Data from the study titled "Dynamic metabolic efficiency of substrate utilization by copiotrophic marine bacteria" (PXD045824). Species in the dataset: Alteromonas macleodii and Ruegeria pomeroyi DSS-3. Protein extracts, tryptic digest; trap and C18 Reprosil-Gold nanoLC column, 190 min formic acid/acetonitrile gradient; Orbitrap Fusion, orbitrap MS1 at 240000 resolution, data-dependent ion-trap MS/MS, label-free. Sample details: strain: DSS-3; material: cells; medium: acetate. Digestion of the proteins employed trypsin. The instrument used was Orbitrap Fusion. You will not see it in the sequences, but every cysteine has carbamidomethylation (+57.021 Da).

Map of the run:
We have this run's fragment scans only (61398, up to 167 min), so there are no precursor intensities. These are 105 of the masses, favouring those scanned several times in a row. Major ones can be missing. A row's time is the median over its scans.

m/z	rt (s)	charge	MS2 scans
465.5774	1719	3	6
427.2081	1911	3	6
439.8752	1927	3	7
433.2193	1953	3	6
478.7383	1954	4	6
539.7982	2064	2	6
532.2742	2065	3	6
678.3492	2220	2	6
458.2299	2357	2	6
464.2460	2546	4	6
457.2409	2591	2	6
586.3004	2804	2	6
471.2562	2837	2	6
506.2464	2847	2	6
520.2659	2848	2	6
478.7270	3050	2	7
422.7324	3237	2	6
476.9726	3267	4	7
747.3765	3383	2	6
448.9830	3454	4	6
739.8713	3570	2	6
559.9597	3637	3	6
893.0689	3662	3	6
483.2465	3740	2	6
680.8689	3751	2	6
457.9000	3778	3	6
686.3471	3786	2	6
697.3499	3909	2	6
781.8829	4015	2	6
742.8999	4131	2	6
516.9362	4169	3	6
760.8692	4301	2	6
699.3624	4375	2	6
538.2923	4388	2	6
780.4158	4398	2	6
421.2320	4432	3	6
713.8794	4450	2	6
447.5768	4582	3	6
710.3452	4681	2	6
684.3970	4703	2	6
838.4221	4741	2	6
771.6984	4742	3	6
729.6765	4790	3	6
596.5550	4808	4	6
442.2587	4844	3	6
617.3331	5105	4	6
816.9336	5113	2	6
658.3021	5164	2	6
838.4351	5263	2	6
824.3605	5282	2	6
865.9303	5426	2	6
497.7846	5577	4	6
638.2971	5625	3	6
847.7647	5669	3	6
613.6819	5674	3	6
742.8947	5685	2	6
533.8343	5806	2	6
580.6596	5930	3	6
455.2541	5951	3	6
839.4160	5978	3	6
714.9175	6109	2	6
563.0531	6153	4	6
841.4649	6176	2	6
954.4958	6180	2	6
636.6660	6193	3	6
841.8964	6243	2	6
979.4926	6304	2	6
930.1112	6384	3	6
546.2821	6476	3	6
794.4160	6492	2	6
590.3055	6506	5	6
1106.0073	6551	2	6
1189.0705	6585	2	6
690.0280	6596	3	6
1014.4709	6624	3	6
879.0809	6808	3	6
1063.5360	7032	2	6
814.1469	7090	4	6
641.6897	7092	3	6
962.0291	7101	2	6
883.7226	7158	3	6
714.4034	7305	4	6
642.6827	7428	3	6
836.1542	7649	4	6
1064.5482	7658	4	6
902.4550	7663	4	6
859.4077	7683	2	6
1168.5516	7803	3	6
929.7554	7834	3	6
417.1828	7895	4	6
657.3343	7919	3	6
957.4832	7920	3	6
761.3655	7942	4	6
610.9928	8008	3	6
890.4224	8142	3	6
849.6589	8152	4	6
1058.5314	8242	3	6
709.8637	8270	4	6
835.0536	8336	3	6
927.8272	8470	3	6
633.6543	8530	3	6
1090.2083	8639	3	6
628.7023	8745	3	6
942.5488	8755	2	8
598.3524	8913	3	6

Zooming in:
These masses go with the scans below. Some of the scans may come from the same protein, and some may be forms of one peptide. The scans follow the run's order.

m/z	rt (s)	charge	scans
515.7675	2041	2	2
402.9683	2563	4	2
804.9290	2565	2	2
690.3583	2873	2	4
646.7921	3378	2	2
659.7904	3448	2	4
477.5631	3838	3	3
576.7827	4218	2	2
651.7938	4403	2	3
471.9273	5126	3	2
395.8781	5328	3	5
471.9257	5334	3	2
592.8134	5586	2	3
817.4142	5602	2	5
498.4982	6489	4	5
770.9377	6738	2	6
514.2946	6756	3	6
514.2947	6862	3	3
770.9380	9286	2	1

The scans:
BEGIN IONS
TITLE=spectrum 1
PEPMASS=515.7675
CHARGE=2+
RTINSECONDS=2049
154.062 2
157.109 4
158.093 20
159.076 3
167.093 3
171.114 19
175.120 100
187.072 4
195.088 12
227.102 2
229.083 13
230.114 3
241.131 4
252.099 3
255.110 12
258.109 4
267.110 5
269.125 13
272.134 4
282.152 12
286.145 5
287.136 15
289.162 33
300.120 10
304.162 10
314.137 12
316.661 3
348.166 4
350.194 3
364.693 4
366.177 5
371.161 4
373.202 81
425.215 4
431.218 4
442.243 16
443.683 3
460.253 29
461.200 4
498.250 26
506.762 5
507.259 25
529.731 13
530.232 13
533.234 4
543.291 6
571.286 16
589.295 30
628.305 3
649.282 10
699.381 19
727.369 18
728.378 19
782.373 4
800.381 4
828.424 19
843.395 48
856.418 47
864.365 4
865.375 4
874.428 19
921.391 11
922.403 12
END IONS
Sequences that fit:
  GIDREGVER (prob. 0.99)
From: Elongation factor Tu (tuf1, Q5LMR5)
Fragment annotation: 157.109: y1-H2O, 158.093: y1-NH3, 159.076: internal EG-CO, 171.114: b2, 175.120: y1, 187.072: internal EG, 272.134: internal DR, 287.136: y2-NH3, 304.162: y2, 364.693: y6-NH3²⁺, 373.202: y6²⁺, 425.215: b4-NH3, 442.243: b4, 460.253: y4, 506.762: parent-H2O²⁺, 507.259: parent-NH3²⁺, 543.291: a5, 571.286: b5, 589.295: y5, 628.305: b6, 699.381: a7, 727.369: b7, 728.378: y6-NH3, 828.424: a8, 843.395: y7-NH3, 856.418: b8

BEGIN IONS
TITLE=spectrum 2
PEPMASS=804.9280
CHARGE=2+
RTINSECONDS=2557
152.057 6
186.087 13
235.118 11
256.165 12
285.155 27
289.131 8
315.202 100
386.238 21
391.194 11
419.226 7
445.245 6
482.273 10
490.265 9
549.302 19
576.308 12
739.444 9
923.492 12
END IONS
Sequences that fit:
  GQVLCKPGSVTPHTK (prob. 0.90)
From: Elongation factor Tu (tuf1, Q5LMR5)
Fragment annotation: 186.087: b2, 285.155: b3, 482.273: y4, 923.492: y9

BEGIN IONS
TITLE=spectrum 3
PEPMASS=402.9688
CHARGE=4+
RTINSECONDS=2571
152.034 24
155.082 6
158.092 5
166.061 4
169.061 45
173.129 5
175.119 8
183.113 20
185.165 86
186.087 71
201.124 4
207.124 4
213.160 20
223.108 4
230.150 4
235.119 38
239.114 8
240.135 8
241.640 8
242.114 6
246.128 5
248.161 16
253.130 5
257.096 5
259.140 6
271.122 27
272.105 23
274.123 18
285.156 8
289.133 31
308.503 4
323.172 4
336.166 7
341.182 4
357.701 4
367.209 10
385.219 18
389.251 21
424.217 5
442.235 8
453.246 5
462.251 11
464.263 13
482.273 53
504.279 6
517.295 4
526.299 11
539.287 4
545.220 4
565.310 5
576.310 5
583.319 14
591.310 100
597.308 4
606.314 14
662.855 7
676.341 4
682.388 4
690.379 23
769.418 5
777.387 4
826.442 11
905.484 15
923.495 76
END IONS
Same neutral mass as scan 2, at another charge and at about the same time. The peaks in common include scan 2's b2, b3, y4 and y9.
Sequences that fit:
  GQVLCKPGSVTPHTK (prob. 0.99)
From: Elongation factor Tu (tuf1, Q5LMR5)
Fragment annotation: 155.082: internal PG, 158.092: a2, 169.061: b2-NH3, 173.129: internal VT-CO, 183.113: internal VT-H2O, 186.087: b2, 201.124: internal VT, 207.124: internal PH-CO, 230.150: y2-H2O, 235.119: internal PH, 239.114: internal HT, 241.640: y4²⁺, 242.114: internal PGS, 246.128: internal LC-CO, 248.161: y2, 274.123: internal LC, 285.156: b3, 289.133: internal CK, 308.503: y9³⁺, 336.166: internal TPH, 341.182: internal PGSV, 367.209: y3-H2O, 385.219: y3, 442.235: y12³⁺, 453.246: y9-H2O²⁺, 462.251: y9²⁺, 464.263: y4-H2O, 482.273: y4, 517.295: y10-H2O²⁺, 526.299: y10²⁺, 539.287: internal PGSVTP, 565.310: y5-H2O, 583.319: y5, 597.308: y11-H2O²⁺, 606.314: y11²⁺, 662.855: y12²⁺, 682.388: y6, 769.418: y7, 826.442: y8, 905.484: y9-H2O, 923.495: y9
Looks chimeric with: IVSDITR, 2+, precursor 402.23. Ions: 175.119: y1, 213.160: b2, 389.251: y3, 504.279: y4, 591.310: y5, 690.379: y6

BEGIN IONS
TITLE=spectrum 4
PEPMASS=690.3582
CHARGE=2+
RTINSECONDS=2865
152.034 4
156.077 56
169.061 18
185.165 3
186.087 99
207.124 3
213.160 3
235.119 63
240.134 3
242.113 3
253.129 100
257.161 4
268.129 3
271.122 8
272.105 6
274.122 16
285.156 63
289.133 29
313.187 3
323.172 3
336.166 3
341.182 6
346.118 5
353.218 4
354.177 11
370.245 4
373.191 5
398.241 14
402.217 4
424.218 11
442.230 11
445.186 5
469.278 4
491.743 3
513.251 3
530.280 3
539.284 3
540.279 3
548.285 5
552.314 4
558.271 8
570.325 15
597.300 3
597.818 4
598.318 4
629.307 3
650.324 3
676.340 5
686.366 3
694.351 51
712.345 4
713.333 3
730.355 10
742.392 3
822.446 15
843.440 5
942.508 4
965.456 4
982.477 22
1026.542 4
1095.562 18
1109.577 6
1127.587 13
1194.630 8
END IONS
Against scan 2, this peptide measures about 229.14 Da lighter. The peaks in common include that scan's b2 and b3. Shifted by that mass: that scan's y4 to 253.129 (y2 here), y9 to 694.351 (y7 here).
Sequences that fit:
  GQVLCKPGSVTPH (prob. 0.99)
From: Elongation factor Tu (tuf1, Q5LMR5)
Fragment annotation: 156.077: y1, 169.061: b2-NH3, 185.165: internal VL-CO, 186.087: b2, 213.160: internal VL, 235.119: y2-H2O, 242.113: internal PGS, 253.129: y2, 257.161: a3, 268.129: b3-NH3, 274.122: internal LC, 285.156: b3, 289.133: internal CK, 336.166: y3-H2O, 341.182: internal PGSV, 354.177: y3, 370.245: a4, 373.191: internal VLC, 398.241: b4, 402.217: internal LCK, 442.230: internal PGSVT, 491.743: y9²⁺, 539.284: y10-H2O²⁺, 540.279: y5, 548.285: y10²⁺, 558.271: b5, 597.300: y6, 597.818: y11²⁺, 598.318: y11²⁺ iso1, 676.340: y7-H2O, 686.366: b6, 694.351: y7, 822.446: y8, 965.456: y9-NH3, 982.477: y9, 1026.542: b10, 1095.562: y10, 1109.577: b11-H2O, 1127.587: b11, 1194.630: y11

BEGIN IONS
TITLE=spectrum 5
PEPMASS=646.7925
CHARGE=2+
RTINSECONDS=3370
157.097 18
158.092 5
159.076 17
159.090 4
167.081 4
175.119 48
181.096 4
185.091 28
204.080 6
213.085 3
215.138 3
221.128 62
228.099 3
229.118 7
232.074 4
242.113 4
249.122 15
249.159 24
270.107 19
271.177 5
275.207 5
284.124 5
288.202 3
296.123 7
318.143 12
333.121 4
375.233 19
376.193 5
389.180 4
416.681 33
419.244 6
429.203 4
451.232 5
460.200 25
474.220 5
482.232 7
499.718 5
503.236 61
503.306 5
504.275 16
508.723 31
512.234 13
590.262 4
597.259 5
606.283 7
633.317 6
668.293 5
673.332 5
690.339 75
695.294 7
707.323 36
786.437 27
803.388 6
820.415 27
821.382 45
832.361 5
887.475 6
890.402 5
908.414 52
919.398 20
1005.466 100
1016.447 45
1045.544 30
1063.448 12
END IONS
Sequences that fit:
  GTEPSMGEESIR (prob. 0.99)
From: Elongation factor Tu (tuf1, Q5LMR5)
Fragment annotation: 157.097: internal PS-CO, 158.092: y1-NH3, 159.076: b2, 167.081: internal PS-H2O, 175.119: y1, 185.091: internal PS, 270.107: b3-H2O, 271.177: y2-NH3, 288.202: y2, 375.233: y3, 503.236: y9²⁺, 504.275: y4, 633.317: y5, 690.339: y6, 821.382: y7, 890.402: y8-H2O, 908.414: y8, 1005.466: y9

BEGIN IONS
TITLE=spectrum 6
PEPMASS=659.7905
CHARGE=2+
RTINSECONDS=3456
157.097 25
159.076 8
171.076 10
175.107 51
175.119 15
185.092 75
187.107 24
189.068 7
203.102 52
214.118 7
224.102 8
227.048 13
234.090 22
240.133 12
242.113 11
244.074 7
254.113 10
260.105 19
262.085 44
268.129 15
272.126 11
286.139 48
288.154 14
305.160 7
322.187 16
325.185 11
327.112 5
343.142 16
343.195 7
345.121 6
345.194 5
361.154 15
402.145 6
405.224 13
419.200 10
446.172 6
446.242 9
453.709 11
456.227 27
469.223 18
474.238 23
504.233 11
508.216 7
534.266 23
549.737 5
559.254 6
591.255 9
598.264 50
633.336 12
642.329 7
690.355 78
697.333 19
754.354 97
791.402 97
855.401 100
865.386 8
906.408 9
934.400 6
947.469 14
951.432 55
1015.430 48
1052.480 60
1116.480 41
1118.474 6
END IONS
Sequences that fit:
  TTTCTGVEM(+15.99)FR (prob. 0.99)
From: Elongation factor Tu (tuf1, Q5LMR5)
Fragment annotation: 157.097: internal GV, 159.076: internal TG, 175.107: a2, 175.119: y1, 185.092: b2-H2O, 203.102: b2, 234.090: internal TC-CO, 244.074: internal TC-H2O, 262.085: internal TC, 286.139: b3-H2O, 305.160: y2-NH3, 322.187: y2, 405.224: y3-CH4SO, 419.200: y7-H2O²⁺, 446.172: b4-H2O, 469.223: y3, 508.216: y8²⁺, 534.266: y4-CH4SO, 549.737: y9-H2O²⁺, 598.264: y4, 633.336: y5-CH4SO, 690.355: y6-CH4SO, 697.333: y5, 754.354: y6, 791.402: y7-CH4SO, 855.401: y7, 951.432: y8-CH4SO, 1015.430: y8, 1052.480: y9-CH4SO, 1116.480: y9

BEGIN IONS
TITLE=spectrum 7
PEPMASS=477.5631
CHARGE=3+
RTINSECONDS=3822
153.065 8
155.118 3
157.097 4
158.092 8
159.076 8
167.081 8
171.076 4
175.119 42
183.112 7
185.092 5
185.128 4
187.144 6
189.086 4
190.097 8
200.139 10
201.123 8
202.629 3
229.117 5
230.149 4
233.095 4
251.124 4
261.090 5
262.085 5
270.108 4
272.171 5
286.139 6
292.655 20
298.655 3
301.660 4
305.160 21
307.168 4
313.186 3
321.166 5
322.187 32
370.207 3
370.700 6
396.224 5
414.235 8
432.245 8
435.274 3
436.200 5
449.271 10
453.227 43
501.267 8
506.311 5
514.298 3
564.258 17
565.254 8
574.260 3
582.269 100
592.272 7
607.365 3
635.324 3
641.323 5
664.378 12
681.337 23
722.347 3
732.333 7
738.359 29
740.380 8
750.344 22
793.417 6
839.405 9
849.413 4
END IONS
Sequences that fit:
  KTTTCTGVEMFR (prob. 0.99)
From: Elongation factor Tu (tuf1, Q5LMR5)
Fragment annotation: 157.097: b3-H2O²⁺, 158.092: y1-NH3, 159.076: internal TG, 175.119: y1, 201.123: internal VE-CO, 229.117: internal VE, 230.149: b2, 233.095: internal EM-CO, 261.090: internal EM, 262.085: internal TC, 286.139: internal GVE, 305.160: y2-NH3, 313.186: b3-H2O, 322.187: y2, 414.235: b4-H2O, 432.245: b4, 436.200: y3-NH3, 453.227: y3, 564.258: y4-H2O, 574.260: b5-H2O, 582.269: y4, 592.272: b5, 681.337: y5, 722.347: a7, 732.333: b7-H2O, 738.359: y6, 750.344: b7, 839.405: y7, 849.413: b8

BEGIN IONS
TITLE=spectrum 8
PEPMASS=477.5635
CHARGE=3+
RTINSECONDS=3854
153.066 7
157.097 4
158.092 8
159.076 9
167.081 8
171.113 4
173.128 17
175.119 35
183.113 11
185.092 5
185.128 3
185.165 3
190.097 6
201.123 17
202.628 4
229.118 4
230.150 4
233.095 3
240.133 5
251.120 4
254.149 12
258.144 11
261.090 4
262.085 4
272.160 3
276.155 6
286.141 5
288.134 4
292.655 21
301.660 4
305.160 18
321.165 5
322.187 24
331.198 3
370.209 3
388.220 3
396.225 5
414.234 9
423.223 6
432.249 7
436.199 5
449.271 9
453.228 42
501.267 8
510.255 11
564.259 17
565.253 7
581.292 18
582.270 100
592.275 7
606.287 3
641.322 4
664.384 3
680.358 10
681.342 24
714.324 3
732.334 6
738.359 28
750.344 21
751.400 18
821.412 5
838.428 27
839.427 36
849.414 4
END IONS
The same precursor as scan 7. Shared peaks include scan 7's b7, b8, y1, y2, y3, y4, y5 and y6.
Sequences that fit:
  KTTTCTGVEMFR (prob. 0.99)
From: Elongation factor Tu (tuf1, Q5LMR5)
Fragment annotation: 157.097: b3-H2O²⁺, 158.092: y1-NH3, 159.076: internal TG, 175.119: y1, 201.123: internal VE-CO, 229.118: internal VE, 230.150: b2, 233.095: internal EM-CO, 240.133: internal TGV-H2O, 258.144: internal TGV, 261.090: internal EM, 262.085: internal TC, 286.141: internal GVE, 305.160: y2-NH3, 322.187: y2, 331.198: b3, 414.234: b4-H2O, 432.249: b4, 436.199: y3-NH3, 453.228: y3, 564.259: y4-H2O, 582.270: y4, 592.275: b5, 681.342: y5, 732.334: b7-H2O, 738.359: y6, 750.344: b7, 821.412: a8, 849.414: b8

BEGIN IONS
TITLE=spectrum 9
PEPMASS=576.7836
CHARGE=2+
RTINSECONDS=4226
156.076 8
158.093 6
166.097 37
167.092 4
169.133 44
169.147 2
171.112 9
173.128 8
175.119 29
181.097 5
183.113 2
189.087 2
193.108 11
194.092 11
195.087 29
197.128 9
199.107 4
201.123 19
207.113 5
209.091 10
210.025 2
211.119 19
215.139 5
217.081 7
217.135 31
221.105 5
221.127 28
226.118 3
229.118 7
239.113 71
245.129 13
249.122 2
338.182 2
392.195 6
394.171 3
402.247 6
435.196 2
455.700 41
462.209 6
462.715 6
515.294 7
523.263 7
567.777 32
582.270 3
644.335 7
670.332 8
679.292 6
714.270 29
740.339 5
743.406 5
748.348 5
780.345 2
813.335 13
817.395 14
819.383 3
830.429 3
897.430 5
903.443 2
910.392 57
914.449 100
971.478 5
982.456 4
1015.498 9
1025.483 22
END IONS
Sequences that fit:
  HTPFFANYR (prob. 0.99)
From: Elongation factor Tu (tuf1, Q5LMR5)
Fragment annotation: 158.093: y1-NH3, 175.119: y1, 211.119: a2, 221.105: b2-H2O, 239.113: b2, 338.182: y2, 392.195: internal PFF, 435.196: y3-NH3, 523.263: y4, 567.777: parent-H2O²⁺, 670.332: y5, 740.339: internal PFFANY, 817.395: y6, 897.430: y7-NH3, 914.449: y7, 1015.498: y8

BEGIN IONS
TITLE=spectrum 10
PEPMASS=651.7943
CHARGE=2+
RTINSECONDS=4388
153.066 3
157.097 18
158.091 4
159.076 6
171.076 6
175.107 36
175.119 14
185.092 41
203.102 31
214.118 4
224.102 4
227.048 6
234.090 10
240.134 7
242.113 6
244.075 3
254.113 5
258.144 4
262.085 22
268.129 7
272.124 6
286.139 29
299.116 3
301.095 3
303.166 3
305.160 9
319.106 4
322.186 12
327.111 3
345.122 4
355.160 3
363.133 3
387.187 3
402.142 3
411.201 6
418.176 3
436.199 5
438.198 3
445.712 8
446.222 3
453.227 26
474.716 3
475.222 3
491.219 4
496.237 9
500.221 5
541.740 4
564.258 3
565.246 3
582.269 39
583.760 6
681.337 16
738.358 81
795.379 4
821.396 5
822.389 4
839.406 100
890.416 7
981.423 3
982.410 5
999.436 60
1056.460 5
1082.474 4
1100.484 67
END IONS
Compared with scan 6, this peptide measures about 15.99 Da lighter. The peaks in common include scan 6's b2, y1 and y2. Moved by the same mass: that scan's y3 to 453.227, y4 to 582.269, y5 to 681.337, y6 to 738.358, y7 to 839.406.
Sequences that fit:
  TTTCTGVEMFR (prob. 0.99)
From: Elongation factor Tu (tuf1, Q5LMR5)
Fragment annotation: 157.097: internal GV, 158.091: y1-NH3, 159.076: internal TG, 175.107: a2, 175.119: y1, 185.092: b2-H2O, 203.102: b2, 234.090: internal TC-CO, 240.134: internal TGV-H2O, 244.075: internal TC-H2O, 258.144: internal TGV, 262.085: internal TC, 286.139: b3-H2O, 301.095: internal CTG-H2O, 305.160: y2-NH3, 319.106: internal CTG, 322.186: y2, 345.122: internal TTC-H2O, 363.133: internal TTC, 387.187: internal TGVE, 411.201: y7-H2O²⁺, 418.176: internal CTGV, 436.199: y3-NH3, 453.227: y3, 491.219: y8-H2O²⁺, 500.221: y8²⁺, 541.740: y9-H2O²⁺, 564.258: y4-H2O, 565.246: y4-NH3, 582.269: y4, 681.337: y5, 738.358: y6, 821.396: y7-H2O, 839.406: y7, 981.423: y8-H2O, 982.410: y8-NH3, 999.436: y8, 1082.474: y9-H2O, 1100.484: y9

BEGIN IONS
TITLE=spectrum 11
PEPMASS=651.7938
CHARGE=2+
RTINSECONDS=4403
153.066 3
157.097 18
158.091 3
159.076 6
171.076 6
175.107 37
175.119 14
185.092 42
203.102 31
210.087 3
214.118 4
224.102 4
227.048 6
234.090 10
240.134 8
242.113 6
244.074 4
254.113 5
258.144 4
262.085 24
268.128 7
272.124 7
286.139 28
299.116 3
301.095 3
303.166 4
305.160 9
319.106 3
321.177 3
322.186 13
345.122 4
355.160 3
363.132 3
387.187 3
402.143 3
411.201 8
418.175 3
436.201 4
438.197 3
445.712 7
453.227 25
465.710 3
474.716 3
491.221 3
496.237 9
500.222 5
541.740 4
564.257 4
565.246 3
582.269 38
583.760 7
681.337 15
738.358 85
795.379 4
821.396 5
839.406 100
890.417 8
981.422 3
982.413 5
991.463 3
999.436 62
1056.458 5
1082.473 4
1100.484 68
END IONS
Same precursor as scan 10 and at about the same time. The peaks in common include scan 10's y3, y4, y5, y6, y7, y8, y8²⁺ and y9.
Sequences that fit:
  TTTCTGVEMFR (prob. 0.99)
From: Elongation factor Tu (tuf1, Q5LMR5)
Fragment annotation: 157.097: internal GV, 158.091: y1-NH3, 159.076: internal TG, 175.107: a2, 175.119: y1, 185.092: b2-H2O, 203.102: b2, 234.090: internal TC-CO, 240.134: internal TGV-H2O, 244.074: internal TC-H2O, 258.144: internal TGV, 262.085: internal TC, 286.139: b3-H2O, 301.095: internal CTG-H2O, 305.160: y2-NH3, 319.106: internal CTG, 322.186: y2, 345.122: internal TTC-H2O, 363.132: internal TTC, 387.187: internal TGVE, 411.201: y7-H2O²⁺, 418.175: internal CTGV, 436.201: y3-NH3, 453.227: y3, 491.221: y8-H2O²⁺, 500.222: y8²⁺, 541.740: y9-H2O²⁺, 564.257: y4-H2O, 565.246: y4-NH3, 582.269: y4, 681.337: y5, 738.358: y6, 821.396: y7-H2O, 839.406: y7, 981.422: y8-H2O, 982.413: y8-NH3, 999.436: y8, 1082.473: y9-H2O, 1100.484: y9

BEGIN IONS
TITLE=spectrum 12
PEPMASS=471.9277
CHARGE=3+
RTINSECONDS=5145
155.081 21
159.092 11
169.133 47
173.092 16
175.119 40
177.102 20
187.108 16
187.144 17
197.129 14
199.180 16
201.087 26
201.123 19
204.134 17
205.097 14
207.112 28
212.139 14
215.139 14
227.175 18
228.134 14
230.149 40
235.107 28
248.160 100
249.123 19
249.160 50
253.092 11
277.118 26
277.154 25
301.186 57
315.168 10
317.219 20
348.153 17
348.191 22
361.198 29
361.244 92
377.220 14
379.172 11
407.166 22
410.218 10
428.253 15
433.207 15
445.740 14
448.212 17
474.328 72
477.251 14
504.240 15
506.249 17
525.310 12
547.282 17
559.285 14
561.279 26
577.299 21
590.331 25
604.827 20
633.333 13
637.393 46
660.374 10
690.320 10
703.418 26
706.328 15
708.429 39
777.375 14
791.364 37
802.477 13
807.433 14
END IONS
Sequences that fit:
  TKFEAEAYILTK (prob. 0.99)
From: Elongation factor Tu (tuf1, Q5LMR5)
Fragment annotation: 212.139: b2-H2O, 230.149: b2, 248.160: y2, 348.153: internal FEA, 348.191: internal AYI, 361.244: y3, 377.220: b3, 474.328: y4, 559.285: b5-H2O, 577.299: b5, 637.393: y5, 708.429: y6, 777.375: b7

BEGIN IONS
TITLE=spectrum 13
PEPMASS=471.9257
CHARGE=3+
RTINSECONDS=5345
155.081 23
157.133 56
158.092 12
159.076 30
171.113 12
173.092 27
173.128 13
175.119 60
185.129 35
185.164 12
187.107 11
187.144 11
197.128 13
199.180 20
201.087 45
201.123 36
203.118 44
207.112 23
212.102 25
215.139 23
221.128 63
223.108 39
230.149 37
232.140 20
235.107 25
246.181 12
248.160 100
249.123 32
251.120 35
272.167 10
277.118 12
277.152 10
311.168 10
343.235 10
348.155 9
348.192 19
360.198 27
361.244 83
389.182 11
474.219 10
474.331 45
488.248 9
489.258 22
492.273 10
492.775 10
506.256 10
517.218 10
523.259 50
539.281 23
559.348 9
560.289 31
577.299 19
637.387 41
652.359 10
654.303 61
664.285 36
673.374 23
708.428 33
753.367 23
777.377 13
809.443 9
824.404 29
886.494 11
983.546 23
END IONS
The same precursor as scan 12, but 3 min later. The peaks in common include scan 12's b2, b5, b7, y2, y3, y4, y5 and y6.
Sequences that fit:
  TKFEAEAYILTK (prob. 0.99)
From: Elongation factor Tu (tuf1, Q5LMR5)
Fragment annotation: 230.149: b2, 248.160: y2, 343.235: y3-H2O, 348.155: internal FEA, 348.192: internal AYI, 361.244: y3, 474.331: y4, 488.248: b4-H2O, 506.256: b4, 577.299: b5, 637.387: y5, 708.428: y6, 777.377: b7

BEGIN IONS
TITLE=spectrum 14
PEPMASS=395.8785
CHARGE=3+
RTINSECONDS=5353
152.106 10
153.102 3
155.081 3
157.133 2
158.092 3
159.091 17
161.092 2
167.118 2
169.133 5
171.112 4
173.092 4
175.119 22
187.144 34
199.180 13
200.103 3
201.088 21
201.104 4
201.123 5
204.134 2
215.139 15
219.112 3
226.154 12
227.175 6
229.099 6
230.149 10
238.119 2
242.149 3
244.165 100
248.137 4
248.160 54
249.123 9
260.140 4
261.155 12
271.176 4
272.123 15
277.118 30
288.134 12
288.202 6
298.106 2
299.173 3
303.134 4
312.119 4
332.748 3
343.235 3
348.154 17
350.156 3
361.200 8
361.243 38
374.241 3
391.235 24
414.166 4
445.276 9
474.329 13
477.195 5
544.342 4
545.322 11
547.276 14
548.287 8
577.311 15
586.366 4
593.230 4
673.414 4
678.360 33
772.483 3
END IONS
Sequences that fit:
  FEAEAYILTK with an M+1 precursor (prob. 0.99)
From: Elongation factor Tu (tuf1, Q5LMR5)
Fragment annotation: 230.149: y2-H2O, 248.160: y2, 249.123: a2, 272.123: internal AEA, 277.118: b2, 343.235: y3-H2O, 348.154: b3, 361.243: y3, 474.329: y4, 477.195: b4

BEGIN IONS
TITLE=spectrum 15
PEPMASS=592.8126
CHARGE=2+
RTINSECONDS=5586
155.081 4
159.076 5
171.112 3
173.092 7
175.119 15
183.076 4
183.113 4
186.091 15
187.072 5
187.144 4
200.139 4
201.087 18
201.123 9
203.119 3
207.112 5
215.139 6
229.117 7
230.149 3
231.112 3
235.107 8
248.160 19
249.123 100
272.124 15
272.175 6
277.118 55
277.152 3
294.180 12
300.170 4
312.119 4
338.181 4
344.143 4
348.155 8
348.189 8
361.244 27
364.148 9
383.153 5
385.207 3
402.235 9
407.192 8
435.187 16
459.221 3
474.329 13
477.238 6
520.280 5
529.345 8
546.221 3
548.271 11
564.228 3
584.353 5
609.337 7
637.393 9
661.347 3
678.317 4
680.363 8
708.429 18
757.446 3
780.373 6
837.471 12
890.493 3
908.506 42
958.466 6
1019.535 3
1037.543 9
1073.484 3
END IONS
Against scan 13, the neutral mass is about 229.14 Da lighter. The peaks in common include scan 13's y2, y3, y4, y5 and y6. Moved by the same mass: scan 13's b4 to 277.118 (b2 here), b5 to 348.155 (b3 here).
Sequences that fit:
  FEAEAYILTK (prob. 0.99)
From: Elongation factor Tu (tuf1, Q5LMR5)
Fragment annotation: 173.092: internal EA-CO, 183.076: internal EA-H2O, 187.144: internal LT-CO, 201.087: internal EA, 207.112: internal AY-CO, 215.139: internal LT, 230.149: y2-H2O, 235.107: internal AY, 248.160: y2, 249.123: a2, 272.124: internal AEA, 277.118: b2, 277.152: internal YI, 348.155: b3, 348.189: internal AYI, 361.244: y3, 364.148: internal EAY, 435.187: internal AEAY, 474.329: y4, 637.393: y5, 708.429: y6, 837.471: y7, 890.493: y8-H2O, 908.506: y8, 1019.535: y9-H2O, 1037.543: y9

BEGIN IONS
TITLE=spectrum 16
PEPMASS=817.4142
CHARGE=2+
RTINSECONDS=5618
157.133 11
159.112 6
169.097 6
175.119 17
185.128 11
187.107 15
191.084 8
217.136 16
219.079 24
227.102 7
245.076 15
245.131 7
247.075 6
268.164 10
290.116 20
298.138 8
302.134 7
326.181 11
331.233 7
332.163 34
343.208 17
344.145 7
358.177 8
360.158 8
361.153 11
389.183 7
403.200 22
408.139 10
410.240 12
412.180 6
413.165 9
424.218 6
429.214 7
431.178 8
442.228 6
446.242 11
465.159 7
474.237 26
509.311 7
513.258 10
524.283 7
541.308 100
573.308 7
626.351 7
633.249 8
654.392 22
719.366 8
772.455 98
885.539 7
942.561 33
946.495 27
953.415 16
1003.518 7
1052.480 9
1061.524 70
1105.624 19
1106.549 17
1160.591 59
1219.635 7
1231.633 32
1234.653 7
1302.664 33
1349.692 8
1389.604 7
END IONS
Sequences that fit:
  ALM(+15.99)AAVDEYIPTPAR (prob. 0.99)
From: Elongation factor Tu (tuf1, Q5LMR5)
Fragment annotation: 157.133: a2, 169.097: internal PA, 175.119: y1, 185.128: b2, 191.084: internal M(+15.99)A-CO, 219.079: internal M(+15.99)A, 245.076: internal DE, 268.164: b3-CH4SO, 290.116: internal M(+15.99)AA, 326.181: y3-NH3, 332.163: b3, 343.208: y3, 344.145: internal VDE, 389.183: internal M(+15.99)AAV, 403.200: b4, 408.139: internal DEY, 410.240: b5-CH4SO, 446.242: a5, 474.237: b5, 509.311: b6-CH4SO, 524.283: y5-NH3, 541.308: y5, 573.308: b6, 654.392: y6, 946.495: y8, 1061.524: y9, 1160.591: y10, 1231.633: y11, 1302.664: y12

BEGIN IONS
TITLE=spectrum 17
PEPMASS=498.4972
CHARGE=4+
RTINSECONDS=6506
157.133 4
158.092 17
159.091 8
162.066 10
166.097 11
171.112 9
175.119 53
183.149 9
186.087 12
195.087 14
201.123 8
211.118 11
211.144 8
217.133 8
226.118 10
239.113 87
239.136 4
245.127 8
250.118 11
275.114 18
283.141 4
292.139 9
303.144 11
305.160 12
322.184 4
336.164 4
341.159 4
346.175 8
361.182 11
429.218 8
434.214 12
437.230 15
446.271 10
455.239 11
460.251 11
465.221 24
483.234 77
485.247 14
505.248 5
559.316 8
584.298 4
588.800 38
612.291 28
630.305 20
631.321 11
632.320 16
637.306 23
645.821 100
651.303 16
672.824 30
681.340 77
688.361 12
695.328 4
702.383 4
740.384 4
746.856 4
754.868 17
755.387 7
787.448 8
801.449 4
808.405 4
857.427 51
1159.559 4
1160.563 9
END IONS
Sequences that fit:
  HTPFFANYRPQFYFR (prob. 0.99)
From: Elongation factor Tu (tuf1, Q5LMR5)
Fragment annotation: 158.092: y1-NH3, 175.119: y1, 186.087: internal AN, 211.118: a2, 217.133: internal PF-CO, 226.118: internal PQ, 239.113: b2, 245.127: internal PF, 305.160: y2-NH3, 322.184: y2, 336.164: b3, 346.175: internal TPF, 429.218: y6²⁺, 434.214: internal NYR, 455.239: a4, 465.221: b4-H2O, 483.234: b4, 485.247: y3, 505.248: internal ANYR, 588.800: y8²⁺, 612.291: b5-H2O, 630.305: b5, 632.320: y4, 637.306: y9-NH3²⁺, 645.821: y9²⁺, 672.824: y10-NH3²⁺, 681.340: y10²⁺, 754.868: y11²⁺, 857.427: y6, 1159.559: y8-NH3

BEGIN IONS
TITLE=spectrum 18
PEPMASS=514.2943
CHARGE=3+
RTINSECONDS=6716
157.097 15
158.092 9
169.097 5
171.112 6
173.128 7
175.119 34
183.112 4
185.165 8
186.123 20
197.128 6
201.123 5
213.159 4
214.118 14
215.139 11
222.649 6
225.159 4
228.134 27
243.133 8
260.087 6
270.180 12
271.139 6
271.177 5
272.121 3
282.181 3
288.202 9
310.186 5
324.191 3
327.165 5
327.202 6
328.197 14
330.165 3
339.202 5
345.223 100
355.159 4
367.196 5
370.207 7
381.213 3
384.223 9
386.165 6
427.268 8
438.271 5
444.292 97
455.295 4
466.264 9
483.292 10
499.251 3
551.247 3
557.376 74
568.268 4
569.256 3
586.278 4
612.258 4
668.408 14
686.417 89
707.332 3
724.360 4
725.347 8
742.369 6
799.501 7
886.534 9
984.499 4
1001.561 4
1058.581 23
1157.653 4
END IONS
Sequences that fit:
  GVINVGDSIEIVGIR (prob. 0.99)
From: Elongation factor Tu (tuf1, Q5LMR5)
Fragment annotation: 157.097: b2, 158.092: y1-NH3, 171.112: internal GI, 173.128: internal SI-CO, 175.119: y1, 183.112: internal SI-H2O, 185.165: internal VI-CO, 186.123: internal NV-CO, 201.123: internal SI, 213.159: internal VI, 214.118: internal NV, 215.139: internal IE-CO, 222.649: y4²⁺, 228.134: internal IN, 243.133: internal IE, 260.087: internal GDS, 270.180: b3, 271.139: internal NVG, 271.177: y2-NH3, 288.202: y2, 327.202: internal VIN, 328.197: y3-NH3, 330.165: internal SIE, 345.223: y3, 367.196: b4-NH3, 384.223: b4, 386.165: internal NVGD, 427.268: y4-NH3, 444.292: y4, 455.295: a5, 466.264: b5-NH3, 483.292: b5, 557.376: y5, 668.408: y6-H2O, 686.417: y6, 724.360: b8-H2O, 725.347: b8-NH3, 742.369: b8, 799.501: y7, 886.534: y8, 984.499: b10, 1001.561: y9, 1058.581: y10, 1157.653: y11

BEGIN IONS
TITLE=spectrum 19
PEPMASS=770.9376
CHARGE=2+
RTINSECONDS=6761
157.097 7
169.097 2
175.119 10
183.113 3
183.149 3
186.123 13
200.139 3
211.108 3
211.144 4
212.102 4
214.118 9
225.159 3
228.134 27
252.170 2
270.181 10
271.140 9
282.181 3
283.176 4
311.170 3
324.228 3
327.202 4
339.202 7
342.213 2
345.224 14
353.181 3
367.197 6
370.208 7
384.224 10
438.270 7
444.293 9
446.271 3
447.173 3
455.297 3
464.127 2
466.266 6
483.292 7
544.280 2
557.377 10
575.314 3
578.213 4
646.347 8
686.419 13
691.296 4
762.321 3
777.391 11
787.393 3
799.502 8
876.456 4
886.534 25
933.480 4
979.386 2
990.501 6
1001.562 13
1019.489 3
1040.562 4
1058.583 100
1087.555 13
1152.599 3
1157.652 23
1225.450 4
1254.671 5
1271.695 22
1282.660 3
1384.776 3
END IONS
Same neutral mass as scan 18, at another charge. Shared peaks include scan 18's y4, y5, y6, y7, y8, y9, y10 and y11.
Sequences that fit:
  GVINVGDSIEIVGIR (prob. 0.99)
From: Elongation factor Tu (tuf1, Q5LMR5)
Fragment annotation: 157.097: b2, 175.119: y1, 186.123: internal NV-CO, 200.139: internal IN-CO, 214.118: internal NV, 228.134: internal IN, 252.170: b3-H2O, 270.181: b3, 271.140: internal NVG, 327.202: internal VIN, 345.224: y3, 367.197: b4-NH3, 384.224: b4, 444.293: y4, 455.297: a5, 466.266: b5-NH3, 483.292: b5, 557.377: y5, 686.419: y6, 799.502: y7, 886.534: y8, 1001.562: y9, 1058.583: y10, 1157.652: y11, 1254.671: y12-NH3, 1271.695: y12, 1384.776: y13

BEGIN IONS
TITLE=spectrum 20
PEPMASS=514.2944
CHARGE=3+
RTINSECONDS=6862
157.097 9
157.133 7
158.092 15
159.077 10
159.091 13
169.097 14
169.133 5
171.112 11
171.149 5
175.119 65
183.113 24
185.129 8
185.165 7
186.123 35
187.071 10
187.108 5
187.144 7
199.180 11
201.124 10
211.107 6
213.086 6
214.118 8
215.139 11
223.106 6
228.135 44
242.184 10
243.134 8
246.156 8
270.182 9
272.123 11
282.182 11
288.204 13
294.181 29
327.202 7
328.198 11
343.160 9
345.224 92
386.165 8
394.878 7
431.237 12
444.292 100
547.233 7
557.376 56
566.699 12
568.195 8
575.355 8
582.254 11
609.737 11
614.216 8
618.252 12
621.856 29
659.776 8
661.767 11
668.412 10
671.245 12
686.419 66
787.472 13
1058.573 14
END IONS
Same precursor as scan 18, but 2 min later. Shared peaks include scan 18's b3, y1, y2, y3, y4, y5, y6 and y10.
Sequences that fit:
  GVINVGDSIEIVGIR (prob. 0.99)
From: Elongation factor Tu (tuf1, Q5LMR5)
Fragment annotation: 157.097: b2, 158.092: y1-NH3, 171.112: internal GI, 175.119: y1, 183.113: internal SI-H2O, 186.123: internal NV-CO, 201.124: internal SI, 214.118: internal NV, 215.139: internal IE-CO, 228.135: internal IN, 242.184: a3, 243.134: internal IE, 270.182: b3, 272.123: internal VGD, 288.204: y2, 327.202: internal VIN, 328.198: y3-NH3, 345.224: y3, 386.165: internal NVGD, 444.292: y4, 557.376: y5, 668.412: y6-H2O, 686.419: y6, 1058.573: y10

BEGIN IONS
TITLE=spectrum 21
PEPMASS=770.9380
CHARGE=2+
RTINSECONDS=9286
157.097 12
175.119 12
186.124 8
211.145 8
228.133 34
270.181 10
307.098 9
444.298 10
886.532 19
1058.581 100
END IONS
Same neutral mass as scan 20, at another charge, but 40 min later. Shared peaks include scan 20's b2, b3, y1, y4 and y10.
Sequences that fit:
  GVINVGDSIEIVGIR (prob. 0.90)
From: Elongation factor Tu (tuf1, Q5LMR5)
Fragment annotation: 157.097: b2, 175.119: y1, 228.133: internal IN, 270.181: b3, 444.298: y4, 886.532: y8, 1058.581: y10

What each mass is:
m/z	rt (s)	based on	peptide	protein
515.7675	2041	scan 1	GIDREGVER	tuf1
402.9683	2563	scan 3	GQVLCKPGSVTPHTK	tuf1
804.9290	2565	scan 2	GQVLCKPGSVTPHTK	tuf1
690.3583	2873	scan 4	GQVLCKPGSVTPH	tuf1
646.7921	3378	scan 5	GTEPSMGEESIR	tuf1
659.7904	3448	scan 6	TTTCTGVEM(+15.99)FR	tuf1
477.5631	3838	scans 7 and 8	KTTTCTGVEMFR	tuf1
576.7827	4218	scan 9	HTPFFANYR	tuf1
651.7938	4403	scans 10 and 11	TTTCTGVEMFR	tuf1
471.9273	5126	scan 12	TKFEAEAYILTK	tuf1
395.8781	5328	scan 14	FEAEAYILTK with an M+1 precursor	tuf1
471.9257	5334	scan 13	TKFEAEAYILTK	tuf1
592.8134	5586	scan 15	FEAEAYILTK	tuf1
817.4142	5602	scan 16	ALM(+15.99)AAVDEYIPTPAR	tuf1
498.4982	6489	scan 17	HTPFFANYRPQFYFR	tuf1
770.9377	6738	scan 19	GVINVGDSIEIVGIR	tuf1
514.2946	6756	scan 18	GVINVGDSIEIVGIR	tuf1
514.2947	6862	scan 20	GVINVGDSIEIVGIR	tuf1
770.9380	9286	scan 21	GVINVGDSIEIVGIR	tuf1

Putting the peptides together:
- Scans 1, 2, 3, 4, 5, 6, 7, 8, 9, 10, 11, 12, 13, 14, 15, 16, 17, 18, 19, 20 and 21: 12 peptides of Elongation factor Tu (tuf1, Q5LMR5). These scans cover residues 176-202, 232-246, 249-260, 278-311 and 317-331 of its 391 residues.